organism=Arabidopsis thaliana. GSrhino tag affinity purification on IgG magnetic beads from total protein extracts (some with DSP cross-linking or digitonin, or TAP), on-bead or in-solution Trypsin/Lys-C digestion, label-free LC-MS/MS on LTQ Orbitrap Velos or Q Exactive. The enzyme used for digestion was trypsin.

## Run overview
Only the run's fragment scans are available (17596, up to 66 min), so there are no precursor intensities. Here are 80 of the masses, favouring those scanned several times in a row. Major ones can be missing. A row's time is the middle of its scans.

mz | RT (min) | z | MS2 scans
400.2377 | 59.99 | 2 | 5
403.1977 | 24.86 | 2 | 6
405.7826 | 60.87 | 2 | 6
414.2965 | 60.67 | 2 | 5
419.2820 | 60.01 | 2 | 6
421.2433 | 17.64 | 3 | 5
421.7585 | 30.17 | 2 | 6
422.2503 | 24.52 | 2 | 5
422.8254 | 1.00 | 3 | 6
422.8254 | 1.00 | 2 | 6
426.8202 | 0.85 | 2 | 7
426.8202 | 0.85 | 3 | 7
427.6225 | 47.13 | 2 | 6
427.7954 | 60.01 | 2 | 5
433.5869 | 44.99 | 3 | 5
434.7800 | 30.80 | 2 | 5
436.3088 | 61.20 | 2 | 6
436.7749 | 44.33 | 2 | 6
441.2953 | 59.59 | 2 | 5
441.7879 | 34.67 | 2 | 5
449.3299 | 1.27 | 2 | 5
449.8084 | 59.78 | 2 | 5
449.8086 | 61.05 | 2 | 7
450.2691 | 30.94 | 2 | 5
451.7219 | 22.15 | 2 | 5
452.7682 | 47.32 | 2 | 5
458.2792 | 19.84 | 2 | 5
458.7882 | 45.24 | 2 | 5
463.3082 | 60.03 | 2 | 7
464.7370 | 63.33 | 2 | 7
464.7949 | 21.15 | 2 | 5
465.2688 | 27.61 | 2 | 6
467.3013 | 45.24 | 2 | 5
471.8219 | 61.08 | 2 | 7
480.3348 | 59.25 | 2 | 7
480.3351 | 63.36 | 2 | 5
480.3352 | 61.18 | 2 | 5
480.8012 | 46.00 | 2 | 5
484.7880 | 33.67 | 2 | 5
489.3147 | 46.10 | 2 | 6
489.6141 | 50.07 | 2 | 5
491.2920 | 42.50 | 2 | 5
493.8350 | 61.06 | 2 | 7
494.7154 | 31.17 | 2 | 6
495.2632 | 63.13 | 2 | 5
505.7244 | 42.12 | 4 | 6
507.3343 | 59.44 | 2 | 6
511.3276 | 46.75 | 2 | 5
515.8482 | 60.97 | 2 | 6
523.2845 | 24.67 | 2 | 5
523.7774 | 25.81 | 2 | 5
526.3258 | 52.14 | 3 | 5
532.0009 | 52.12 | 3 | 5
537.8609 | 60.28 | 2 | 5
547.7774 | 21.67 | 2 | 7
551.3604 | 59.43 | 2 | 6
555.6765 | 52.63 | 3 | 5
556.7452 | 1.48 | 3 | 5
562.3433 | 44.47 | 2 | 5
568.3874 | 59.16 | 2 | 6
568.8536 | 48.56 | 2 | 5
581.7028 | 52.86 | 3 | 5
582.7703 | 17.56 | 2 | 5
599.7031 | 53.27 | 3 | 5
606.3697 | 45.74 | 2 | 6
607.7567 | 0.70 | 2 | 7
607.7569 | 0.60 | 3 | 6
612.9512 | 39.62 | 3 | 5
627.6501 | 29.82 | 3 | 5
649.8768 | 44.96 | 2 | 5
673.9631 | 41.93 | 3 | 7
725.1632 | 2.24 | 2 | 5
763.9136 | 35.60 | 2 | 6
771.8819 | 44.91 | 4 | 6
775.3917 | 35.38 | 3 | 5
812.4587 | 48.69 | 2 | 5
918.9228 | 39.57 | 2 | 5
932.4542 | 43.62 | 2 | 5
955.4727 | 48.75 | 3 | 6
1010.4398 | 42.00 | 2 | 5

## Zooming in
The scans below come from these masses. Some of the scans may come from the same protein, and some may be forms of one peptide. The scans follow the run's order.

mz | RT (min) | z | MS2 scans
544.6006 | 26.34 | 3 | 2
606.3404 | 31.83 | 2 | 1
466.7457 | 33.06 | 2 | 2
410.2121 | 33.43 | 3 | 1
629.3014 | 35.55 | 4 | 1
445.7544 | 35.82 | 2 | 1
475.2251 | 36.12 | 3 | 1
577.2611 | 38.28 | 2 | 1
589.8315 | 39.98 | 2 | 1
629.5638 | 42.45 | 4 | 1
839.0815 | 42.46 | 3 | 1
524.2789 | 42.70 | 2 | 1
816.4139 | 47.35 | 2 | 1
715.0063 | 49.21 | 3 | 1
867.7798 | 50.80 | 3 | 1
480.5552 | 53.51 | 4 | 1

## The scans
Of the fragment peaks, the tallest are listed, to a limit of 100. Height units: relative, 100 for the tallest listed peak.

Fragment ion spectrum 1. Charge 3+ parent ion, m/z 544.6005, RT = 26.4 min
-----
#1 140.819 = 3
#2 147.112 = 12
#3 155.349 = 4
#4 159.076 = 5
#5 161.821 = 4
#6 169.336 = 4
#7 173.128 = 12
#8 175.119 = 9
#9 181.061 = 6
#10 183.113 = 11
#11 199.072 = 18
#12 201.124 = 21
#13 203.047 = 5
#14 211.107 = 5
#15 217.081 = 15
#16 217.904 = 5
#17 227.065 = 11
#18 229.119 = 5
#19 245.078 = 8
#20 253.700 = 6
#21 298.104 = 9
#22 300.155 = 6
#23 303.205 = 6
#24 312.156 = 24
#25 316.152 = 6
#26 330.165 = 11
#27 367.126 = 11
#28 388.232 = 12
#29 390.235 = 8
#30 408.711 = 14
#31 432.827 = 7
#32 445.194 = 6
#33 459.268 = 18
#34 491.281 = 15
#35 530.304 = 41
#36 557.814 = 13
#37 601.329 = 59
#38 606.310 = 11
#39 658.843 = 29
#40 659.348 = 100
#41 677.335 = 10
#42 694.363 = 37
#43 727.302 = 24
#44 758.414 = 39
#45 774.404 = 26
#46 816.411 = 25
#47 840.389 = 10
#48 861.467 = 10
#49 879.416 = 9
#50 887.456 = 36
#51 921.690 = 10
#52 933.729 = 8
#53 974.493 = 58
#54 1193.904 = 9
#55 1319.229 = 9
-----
Peak identities:
  147.112 y1
  303.205 y3
  390.235 y4
  491.281 y5
  606.310 y6
  774.404 y8
  557.814 y11^2
  601.329 y12^2
  658.843 y13^2
  694.363 y14^2
  245.078 b2
  227.065 b2-18
  298.104 b3-18
  727.302 b7-18
  840.389 b8-18
  217.081 a2
  159.076 int(SA)
Putative peptide: EDADSARLPADTSGVK, probability 0.99

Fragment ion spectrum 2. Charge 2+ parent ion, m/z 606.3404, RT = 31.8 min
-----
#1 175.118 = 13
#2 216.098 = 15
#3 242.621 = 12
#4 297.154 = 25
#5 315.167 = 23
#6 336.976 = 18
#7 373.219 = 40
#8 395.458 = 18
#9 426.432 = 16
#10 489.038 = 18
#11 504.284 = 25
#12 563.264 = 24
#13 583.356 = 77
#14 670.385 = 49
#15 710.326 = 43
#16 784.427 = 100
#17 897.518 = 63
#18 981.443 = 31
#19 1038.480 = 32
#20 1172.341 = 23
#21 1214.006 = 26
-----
Peak identities:
  175.118 y1
  373.219 y3
  583.356 y5
  670.385 y6
  784.427 y7
  897.518 y8
  315.167 b3
  504.284 y9-18^2
  297.154 b3-18
  216.098 int(SQ)
Putative peptide: VSQLNSPLPTR, probability 0.99

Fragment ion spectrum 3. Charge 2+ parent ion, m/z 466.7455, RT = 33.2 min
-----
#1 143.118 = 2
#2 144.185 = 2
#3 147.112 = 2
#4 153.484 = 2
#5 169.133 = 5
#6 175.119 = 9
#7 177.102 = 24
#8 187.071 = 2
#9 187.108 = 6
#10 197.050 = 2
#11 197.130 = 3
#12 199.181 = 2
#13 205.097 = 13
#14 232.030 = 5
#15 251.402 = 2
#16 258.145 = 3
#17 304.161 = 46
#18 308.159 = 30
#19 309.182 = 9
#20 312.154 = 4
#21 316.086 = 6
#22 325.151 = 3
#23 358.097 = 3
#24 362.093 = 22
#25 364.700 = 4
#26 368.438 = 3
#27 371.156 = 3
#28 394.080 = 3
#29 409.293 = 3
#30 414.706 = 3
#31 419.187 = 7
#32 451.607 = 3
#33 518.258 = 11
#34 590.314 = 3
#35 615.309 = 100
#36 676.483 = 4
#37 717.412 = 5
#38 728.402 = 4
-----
Peak identities:
  175.119 y1
  304.161 y2
  419.187 y3
  518.258 y4
  615.309 y5
  308.159 y5^2
  728.402 y6
  364.700 y6^2
  205.097 b2
  177.102 a2
  169.133 int(PV-28)
  197.130 int(PV)
  312.154 int(PVD)
Putative peptide: GFIPVDER, probability 0.99

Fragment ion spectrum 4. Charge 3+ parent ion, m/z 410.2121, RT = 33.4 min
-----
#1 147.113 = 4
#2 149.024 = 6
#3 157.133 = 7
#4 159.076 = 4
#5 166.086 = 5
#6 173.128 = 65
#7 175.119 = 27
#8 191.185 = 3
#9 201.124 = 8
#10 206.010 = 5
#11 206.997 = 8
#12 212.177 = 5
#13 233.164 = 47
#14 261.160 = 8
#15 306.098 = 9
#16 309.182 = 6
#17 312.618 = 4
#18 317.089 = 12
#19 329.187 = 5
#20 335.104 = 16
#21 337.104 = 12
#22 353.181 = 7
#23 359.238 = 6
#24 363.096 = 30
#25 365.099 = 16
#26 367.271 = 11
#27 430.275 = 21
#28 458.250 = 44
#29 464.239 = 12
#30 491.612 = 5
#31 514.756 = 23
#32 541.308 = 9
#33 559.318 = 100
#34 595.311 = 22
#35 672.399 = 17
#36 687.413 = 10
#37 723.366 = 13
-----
Peak identities:
  175.119 y1
  458.250 y3
  595.311 y4
  723.366 y5
  464.239 y7^2
  514.756 y8^2
  201.124 b2
  173.128 a2
Putative peptide: TVTGFQHPWR, probability 0.99

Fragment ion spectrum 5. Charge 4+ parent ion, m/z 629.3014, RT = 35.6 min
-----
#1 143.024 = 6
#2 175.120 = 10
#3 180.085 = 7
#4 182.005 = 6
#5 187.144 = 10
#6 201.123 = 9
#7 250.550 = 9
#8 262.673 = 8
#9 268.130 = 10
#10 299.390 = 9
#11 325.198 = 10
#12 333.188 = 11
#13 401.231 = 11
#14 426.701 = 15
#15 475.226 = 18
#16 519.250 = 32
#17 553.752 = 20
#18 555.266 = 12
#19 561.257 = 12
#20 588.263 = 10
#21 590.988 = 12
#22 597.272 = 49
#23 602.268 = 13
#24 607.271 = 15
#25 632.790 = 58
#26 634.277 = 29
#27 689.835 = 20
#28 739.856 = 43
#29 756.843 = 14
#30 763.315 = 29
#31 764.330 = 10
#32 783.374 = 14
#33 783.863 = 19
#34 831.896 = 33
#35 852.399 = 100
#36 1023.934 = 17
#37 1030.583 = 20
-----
Peak identities:
  175.120 y1
  333.188 y3
  519.250 y5
  634.277 y6
  763.315 y7
  553.752 y10^2
  597.272 y11^2
  632.790 y12^2
  739.856 y14^2
  783.374 y15^2
  831.896 y16^2
  325.198 b3
  852.399 b7
  426.701 b7^2
  475.226 b8^2
  588.263 y11-18^2
Putative peptide: APRPWEDPSTLASSQKEDADSAR, probability 0.99

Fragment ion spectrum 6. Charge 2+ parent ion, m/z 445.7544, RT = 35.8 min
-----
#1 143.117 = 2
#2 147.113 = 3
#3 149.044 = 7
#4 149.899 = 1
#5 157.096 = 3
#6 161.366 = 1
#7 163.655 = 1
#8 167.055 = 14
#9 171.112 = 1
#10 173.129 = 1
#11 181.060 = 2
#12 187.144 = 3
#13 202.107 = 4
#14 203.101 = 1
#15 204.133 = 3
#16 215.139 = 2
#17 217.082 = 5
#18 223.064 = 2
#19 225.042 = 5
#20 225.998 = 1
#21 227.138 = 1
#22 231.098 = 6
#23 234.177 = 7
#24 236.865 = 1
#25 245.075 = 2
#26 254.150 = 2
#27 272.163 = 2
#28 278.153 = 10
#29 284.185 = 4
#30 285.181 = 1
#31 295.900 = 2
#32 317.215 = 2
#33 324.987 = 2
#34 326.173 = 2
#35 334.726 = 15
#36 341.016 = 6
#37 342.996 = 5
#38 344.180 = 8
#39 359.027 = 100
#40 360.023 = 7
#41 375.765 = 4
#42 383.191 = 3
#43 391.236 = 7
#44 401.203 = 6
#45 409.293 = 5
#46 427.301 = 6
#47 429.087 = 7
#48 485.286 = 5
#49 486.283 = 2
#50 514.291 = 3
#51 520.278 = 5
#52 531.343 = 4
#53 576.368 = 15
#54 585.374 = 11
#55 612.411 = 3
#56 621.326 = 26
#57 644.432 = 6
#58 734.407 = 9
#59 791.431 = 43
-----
Peak identities:
  147.113 y1
  278.153 y2
  391.236 y3
  520.278 y4
  621.326 y5
  734.407 y6
  791.431 y7
  157.096 b2
  326.173 int(ITE-18)
  344.180 int(ITE)
  401.203 int(GITE)
Putative peptide: VGITEIMK, probability 0.99

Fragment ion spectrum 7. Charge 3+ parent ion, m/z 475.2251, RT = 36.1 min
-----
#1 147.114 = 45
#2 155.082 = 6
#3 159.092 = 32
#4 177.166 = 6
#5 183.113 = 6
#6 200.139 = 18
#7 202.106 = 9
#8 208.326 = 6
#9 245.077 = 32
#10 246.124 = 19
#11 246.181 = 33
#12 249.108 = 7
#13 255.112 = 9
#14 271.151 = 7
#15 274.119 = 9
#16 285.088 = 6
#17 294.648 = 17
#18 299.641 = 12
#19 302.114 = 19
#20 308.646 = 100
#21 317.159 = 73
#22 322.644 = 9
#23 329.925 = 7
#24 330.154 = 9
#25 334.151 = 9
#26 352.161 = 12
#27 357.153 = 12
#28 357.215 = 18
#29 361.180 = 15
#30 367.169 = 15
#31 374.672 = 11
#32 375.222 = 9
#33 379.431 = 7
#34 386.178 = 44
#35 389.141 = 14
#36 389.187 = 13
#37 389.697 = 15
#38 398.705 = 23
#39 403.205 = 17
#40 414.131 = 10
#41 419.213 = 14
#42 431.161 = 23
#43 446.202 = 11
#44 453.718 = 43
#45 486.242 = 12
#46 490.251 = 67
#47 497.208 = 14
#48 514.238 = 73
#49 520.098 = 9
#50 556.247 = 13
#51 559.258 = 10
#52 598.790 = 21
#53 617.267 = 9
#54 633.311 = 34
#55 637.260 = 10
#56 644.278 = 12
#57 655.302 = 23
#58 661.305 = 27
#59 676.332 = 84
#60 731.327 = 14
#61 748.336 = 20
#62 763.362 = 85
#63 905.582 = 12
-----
Peak identities:
  147.114 y1
  246.181 y2
  375.222 y3
  490.251 y4
  676.332 y5
  763.362 y6
  271.151 b3
  386.178 b4
  514.238 b5
  661.305 b6
  748.336 b7
  374.672 b7^2
  357.215 y3-18
  330.154 y5-17^2
  497.208 b5-17
  249.108 b5-17^2
  644.278 b6-17
  322.644 b6-17^2
  486.242 a5
  633.311 a6
  245.077 int(DE)
  246.124 int(SW-28)
  274.119 int(SW)
  302.114 int(WD)
  159.092 W immonium
Putative peptide: GGRDQFSWDEVK, probability 0.99

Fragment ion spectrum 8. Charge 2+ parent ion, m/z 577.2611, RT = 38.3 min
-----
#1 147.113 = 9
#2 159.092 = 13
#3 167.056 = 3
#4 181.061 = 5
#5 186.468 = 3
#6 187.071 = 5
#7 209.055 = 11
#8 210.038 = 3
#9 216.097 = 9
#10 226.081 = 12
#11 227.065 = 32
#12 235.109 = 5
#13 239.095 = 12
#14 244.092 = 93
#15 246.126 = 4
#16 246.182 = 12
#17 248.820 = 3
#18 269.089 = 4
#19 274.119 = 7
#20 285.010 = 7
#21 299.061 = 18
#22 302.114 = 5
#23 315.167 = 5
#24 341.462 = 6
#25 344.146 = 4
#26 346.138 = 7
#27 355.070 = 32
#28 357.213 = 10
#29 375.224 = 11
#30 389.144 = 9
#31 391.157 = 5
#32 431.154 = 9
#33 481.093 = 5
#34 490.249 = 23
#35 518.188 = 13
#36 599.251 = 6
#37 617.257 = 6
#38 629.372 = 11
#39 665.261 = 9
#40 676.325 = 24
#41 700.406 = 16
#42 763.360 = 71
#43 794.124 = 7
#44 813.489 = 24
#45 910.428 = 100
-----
Relative to scan 7, this peptide measures about 270.15 Da lighter. Shared peaks include that scan's y1, y2, y3, y4, y5 and y6. Shifted by that mass: scan 7's b5 to 244.092 (b2 here), b6 to 391.157 (b3 here).
Peak identities:
  147.113 y1
  246.182 y2
  375.224 y3
  490.249 y4
  676.325 y5
  763.360 y6
  910.428 y7
  244.092 b2
  391.157 b3
  357.213 y3-18
  226.081 b2-18
  227.065 b2-17
  216.097 a2
  235.109 int(FS)
  274.119 int(SW)
  302.114 int(WD)
  344.146 int(DEV)
  389.144 int(SWD)
  431.154 int(WDE)
  518.188 int(SWDE)
  159.092 W immonium
Putative peptide: DQFSWDEVK, probability 0.99

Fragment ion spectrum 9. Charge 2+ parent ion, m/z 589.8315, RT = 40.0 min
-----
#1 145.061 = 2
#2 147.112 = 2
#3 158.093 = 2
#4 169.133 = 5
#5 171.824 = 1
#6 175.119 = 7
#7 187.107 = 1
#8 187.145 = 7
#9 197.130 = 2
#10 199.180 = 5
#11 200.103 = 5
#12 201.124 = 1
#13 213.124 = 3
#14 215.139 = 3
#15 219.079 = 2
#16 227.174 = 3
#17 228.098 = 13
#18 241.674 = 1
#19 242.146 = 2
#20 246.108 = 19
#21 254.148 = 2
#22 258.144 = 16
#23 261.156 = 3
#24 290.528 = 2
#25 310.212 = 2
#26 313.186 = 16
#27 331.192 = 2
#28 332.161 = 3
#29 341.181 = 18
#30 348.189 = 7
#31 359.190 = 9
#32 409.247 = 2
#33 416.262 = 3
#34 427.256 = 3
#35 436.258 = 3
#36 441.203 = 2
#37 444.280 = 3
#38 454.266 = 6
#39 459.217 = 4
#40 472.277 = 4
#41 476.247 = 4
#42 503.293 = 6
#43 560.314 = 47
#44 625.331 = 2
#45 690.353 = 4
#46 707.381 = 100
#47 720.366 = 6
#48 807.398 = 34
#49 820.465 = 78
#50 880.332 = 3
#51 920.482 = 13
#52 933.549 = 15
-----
Peak identities:
  175.119 y1
  416.262 y3
  503.293 y4
  560.314 y5
  707.381 y6
  820.465 y7
  933.549 y8
  145.061 b2
  246.108 b3
  359.190 b4
  472.277 b5
  158.093 y1-17
  690.353 y6-17
  228.098 b3-18
  341.181 b4-18
  454.266 b5-18
  444.280 a5
  187.145 int(TI-28)
  199.180 int(IL-28)
  215.139 int(TI)
  227.174 int(IL)
Putative peptide: SGTILFGSQLR, probability 0.99
Probable second peptide in the scan: SGLISMIQSNK, charge 2, m/z 589.32; its peaks: y1 147.112, b3 258.144, y2 261.156, y3 348.189, y4 476.247, y6 720.366, y7 807.398, y8 920.482

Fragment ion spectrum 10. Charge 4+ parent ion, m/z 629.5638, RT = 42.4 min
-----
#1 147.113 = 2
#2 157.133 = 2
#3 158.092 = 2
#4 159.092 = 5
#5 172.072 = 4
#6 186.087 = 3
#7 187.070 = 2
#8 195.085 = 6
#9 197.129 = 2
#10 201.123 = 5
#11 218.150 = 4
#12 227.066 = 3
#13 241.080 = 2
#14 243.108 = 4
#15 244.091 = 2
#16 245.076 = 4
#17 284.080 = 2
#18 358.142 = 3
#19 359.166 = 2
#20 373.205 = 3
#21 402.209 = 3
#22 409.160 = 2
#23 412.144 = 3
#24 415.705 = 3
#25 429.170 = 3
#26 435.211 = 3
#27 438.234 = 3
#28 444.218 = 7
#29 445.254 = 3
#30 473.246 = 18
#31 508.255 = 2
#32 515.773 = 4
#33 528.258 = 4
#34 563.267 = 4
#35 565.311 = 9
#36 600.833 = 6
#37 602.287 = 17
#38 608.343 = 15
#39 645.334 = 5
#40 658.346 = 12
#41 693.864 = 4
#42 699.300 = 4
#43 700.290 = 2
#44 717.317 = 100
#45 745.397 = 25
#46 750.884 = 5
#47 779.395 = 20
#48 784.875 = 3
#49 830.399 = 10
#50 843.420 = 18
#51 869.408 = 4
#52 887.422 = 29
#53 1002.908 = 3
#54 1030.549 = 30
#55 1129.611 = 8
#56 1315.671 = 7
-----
Peak identities:
  147.113 y1
  218.150 y2
  438.234 y4
  608.343 y6
  745.397 y7
  373.205 y7^2
  1030.549 y9
  515.773 y9^2
  1129.611 y10
  565.311 y10^2
  600.833 y11^2
  1315.671 y12
  658.346 y12^2
  693.864 y13^2
  750.884 y14^2
  779.395 y15^2
  843.420 y17^2
  402.209 b4
  473.246 b5
  602.287 b6
  717.317 b7
  359.166 b7^2
  830.399 b8
  415.705 b8^2
  887.422 b9
  444.218 b9^2
  201.123 y2-17
  699.300 b7-18
  700.290 b7-17
  869.408 b9-18
  435.211 b9-18^2
  445.254 a5
  158.092 int(NA-28)
  172.072 int(GN)
  186.087 int(NA)
  187.070 int(AD)
  227.066 int(ED-18)
  243.108 int(AGN)
  245.076 int(ED)
  159.092 W immonium
Putative peptide: RGSTAEDLGAGNADAVWVHGLGYAK, probability 0.99

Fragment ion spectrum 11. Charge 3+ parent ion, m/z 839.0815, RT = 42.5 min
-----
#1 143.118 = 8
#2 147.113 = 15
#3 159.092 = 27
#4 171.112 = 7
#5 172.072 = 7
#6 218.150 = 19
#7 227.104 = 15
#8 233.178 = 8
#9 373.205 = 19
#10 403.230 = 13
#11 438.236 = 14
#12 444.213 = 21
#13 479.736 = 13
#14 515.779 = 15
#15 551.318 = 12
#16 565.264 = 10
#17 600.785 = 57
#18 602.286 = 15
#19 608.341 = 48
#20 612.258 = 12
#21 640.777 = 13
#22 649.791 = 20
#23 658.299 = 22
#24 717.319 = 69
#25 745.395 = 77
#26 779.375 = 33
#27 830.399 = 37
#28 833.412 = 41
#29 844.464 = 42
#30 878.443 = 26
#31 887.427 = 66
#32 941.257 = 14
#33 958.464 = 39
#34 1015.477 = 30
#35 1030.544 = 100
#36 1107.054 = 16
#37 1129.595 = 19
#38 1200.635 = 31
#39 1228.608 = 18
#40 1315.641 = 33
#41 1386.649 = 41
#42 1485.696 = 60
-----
Same neutral mass as scan 10, in a different charge state and at about the same time. Shared peaks include that scan's y2, y4, y6, y7, y7^2, y9, y9^2 and y10.
Peak identities:
  147.113 y1
  218.150 y2
  438.236 y4
  551.318 y5
  608.341 y6
  745.395 y7
  373.205 y7^2
  844.464 y8
  1030.544 y9
  515.779 y9^2
  1129.595 y10
  1200.635 y11
  602.286 b6
  717.319 b7
  830.399 b8
  887.427 b9
  444.213 b9^2
  958.464 b10
  479.736 b10^2
  1015.477 b11
  565.264 b12^2
  600.785 b13^2
  658.299 b14^2
  1386.649 b15
  1485.696 b16
  649.791 b14-17^2
  833.412 p-17^3
  143.118 int(LG-28)
  171.112 int(LG)
  172.072 int(GN)
  159.092 W immonium
Putative peptide: RGSTAEDLGAGNADAVWVHGLGYAK, probability 0.99

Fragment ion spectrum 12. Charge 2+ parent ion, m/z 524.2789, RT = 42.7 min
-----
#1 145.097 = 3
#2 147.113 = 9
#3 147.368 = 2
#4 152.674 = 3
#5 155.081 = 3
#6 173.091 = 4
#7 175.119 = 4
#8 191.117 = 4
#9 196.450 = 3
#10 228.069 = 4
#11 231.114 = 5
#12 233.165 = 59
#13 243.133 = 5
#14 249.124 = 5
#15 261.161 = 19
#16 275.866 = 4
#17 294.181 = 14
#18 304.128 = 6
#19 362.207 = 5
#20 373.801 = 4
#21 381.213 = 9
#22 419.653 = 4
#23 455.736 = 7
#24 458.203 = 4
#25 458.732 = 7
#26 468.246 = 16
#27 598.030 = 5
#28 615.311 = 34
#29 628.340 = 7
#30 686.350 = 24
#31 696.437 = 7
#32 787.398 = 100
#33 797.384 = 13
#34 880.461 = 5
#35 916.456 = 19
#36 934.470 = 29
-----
Peak identities:
  147.113 y1
  294.181 y2
  381.213 y3
  468.246 y4
  615.311 y5
  686.350 y6
  787.398 y7
  934.470 y8
  261.161 b2
  362.207 b3
  916.456 y8-18
  458.732 y8-18^2
  233.165 a2
  145.097 int(TA-28)
  155.081 int(TA-18)
  173.091 int(TA)
  231.114 int(FT-18)
  249.124 int(FT)
Putative peptide: LFTAFSSFK, probability 0.99

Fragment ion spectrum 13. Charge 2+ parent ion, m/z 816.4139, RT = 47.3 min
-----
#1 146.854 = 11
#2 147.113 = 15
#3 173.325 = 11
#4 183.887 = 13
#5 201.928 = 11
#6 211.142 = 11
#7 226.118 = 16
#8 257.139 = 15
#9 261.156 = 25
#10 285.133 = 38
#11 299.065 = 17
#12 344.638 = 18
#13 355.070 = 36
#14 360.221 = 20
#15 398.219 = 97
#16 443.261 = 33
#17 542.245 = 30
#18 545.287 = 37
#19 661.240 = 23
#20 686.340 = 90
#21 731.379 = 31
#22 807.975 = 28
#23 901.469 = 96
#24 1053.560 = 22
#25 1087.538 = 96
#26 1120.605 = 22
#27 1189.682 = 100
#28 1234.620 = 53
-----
Peak identities:
  147.113 y1
  360.221 y3
  901.469 y8
  1087.538 y9
  1234.620 y10
  261.156 b2
  398.219 b3
  545.287 b4
  731.379 b5
  686.340 b11^2
  257.139 int(HF-28)
  285.133 int(HF)
  542.245 int(PTDLD)
Putative peptide: FLHFWPTDLDVNK, probability 0.99

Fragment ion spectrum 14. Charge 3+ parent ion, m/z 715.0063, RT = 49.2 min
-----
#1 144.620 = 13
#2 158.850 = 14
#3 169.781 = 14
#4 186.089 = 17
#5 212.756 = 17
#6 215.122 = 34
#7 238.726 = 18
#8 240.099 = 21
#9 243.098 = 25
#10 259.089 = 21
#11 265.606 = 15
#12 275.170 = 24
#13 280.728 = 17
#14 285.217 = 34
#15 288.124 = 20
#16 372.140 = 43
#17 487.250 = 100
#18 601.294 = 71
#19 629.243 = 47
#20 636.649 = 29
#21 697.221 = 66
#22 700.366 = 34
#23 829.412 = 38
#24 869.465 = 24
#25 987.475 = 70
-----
Peak identities:
  275.170 y2
  487.250 y4
  601.294 y5
  700.366 y6
  829.412 y7
  987.475 y9
  243.098 b2
  372.140 b3
  629.243 b5
Putative peptide: [Acetyl]-AEEQEIVDSLSAEVNPDQK, probability 0.99

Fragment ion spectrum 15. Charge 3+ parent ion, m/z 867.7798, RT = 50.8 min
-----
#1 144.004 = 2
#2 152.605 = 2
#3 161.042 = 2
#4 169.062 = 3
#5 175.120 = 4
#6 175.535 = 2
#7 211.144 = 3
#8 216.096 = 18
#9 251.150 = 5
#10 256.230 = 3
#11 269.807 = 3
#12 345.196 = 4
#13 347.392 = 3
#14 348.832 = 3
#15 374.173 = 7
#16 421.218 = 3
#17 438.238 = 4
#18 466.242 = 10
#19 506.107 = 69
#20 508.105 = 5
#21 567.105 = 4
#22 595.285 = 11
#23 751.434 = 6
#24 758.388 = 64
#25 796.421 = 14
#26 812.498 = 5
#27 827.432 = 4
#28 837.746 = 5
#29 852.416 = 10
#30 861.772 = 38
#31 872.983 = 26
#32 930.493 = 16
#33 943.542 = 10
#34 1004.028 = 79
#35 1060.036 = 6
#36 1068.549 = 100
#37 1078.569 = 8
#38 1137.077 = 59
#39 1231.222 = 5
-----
Peak identities:
  175.120 y1
  943.542 y9
  751.434 y14^2
  872.983 y16^2
  930.493 y17^2
  1004.028 y18^2
  1068.549 y19^2
  1137.077 y20^2
  758.388 y20^3
  216.096 b2
  466.242 b4
  595.285 b5
  1060.036 y19-17^2
  861.772 p-18^3
  211.144 int(PI)
  251.150 int(LH)
Putative peptide: TNLHEFDNEALAFRPILGSMLGR, probability 0.90

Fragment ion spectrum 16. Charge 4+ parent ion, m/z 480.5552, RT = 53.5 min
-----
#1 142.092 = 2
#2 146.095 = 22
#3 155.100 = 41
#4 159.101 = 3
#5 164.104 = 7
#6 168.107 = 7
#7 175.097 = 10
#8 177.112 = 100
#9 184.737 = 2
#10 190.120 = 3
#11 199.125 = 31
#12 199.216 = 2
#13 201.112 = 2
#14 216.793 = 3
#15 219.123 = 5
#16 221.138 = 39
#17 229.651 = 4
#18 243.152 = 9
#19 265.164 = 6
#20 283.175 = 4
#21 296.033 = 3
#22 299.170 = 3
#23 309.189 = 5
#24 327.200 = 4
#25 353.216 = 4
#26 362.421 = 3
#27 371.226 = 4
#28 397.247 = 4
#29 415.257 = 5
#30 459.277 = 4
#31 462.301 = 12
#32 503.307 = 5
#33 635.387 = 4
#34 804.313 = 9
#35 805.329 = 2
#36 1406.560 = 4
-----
Peak identities: none made
Putative peptide: unassigned

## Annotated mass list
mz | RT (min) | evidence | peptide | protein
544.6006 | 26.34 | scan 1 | EDADSARLPADTSGVK | hypothetical protein (A0A384L4L6)
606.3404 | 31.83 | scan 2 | VSQLNSPLPTR | WDL2
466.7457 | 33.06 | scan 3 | GFIPVDER | LPD1 (or a close relative)
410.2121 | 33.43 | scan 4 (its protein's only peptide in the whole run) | TVTGFQHPWR | At4g22000 (O65448) (rests on one peptide)
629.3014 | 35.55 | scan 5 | APRPWEDPSTLASSQKEDADSAR | hypothetical protein (A0A384L4L6)
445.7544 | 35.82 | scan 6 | VGITEIMK | DM2 domain-containing protein (A0A178W7A8)
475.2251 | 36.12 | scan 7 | GGRDQFSWDEVK | hypothetical protein (A0A384L4L6)
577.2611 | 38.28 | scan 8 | DQFSWDEVK | hypothetical protein (A0A384L4L6)
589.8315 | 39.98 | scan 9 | SGTILFGSQLR | FLZ8
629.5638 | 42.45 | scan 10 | RGSTAEDLGAGNADAVWVHGLGYAK | hypothetical protein (A0A384L4L6)
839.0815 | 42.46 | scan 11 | RGSTAEDLGAGNADAVWVHGLGYAK | hypothetical protein (A0A384L4L6)
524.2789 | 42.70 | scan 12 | LFTAFSSFK | FLZ8
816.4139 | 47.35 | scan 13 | FLHFWPTDLDVNK | EMB514
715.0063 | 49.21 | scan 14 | [Acetyl]-AEEQEIVDSLSAEVNPDQK | EMB514
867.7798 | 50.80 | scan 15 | TNLHEFDNEALAFRPILGSMLGR | SWAP1
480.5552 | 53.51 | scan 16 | no label | -

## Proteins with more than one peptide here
- Scans 1, 5, 7, 8, 10 and 11: 5 peptides of hypothetical protein (At3g52220, A0A384L4L6). These scans cover residues 11-22 and 110-166 of its 237 residues.
- Scans 9 and 12: 2 peptides of FCS-Like Zinc finger 8 (FLZ8, Q8L471). These scans cover residues 33-41 and 109-119 of its 267 residues.
- Scans 13 and 14: 2 peptides of Protein EMBRYO DEFECTIVE 514 (EMB514, Q8L557). These scans cover residues 2-20 and 87-99 of its 202 residues.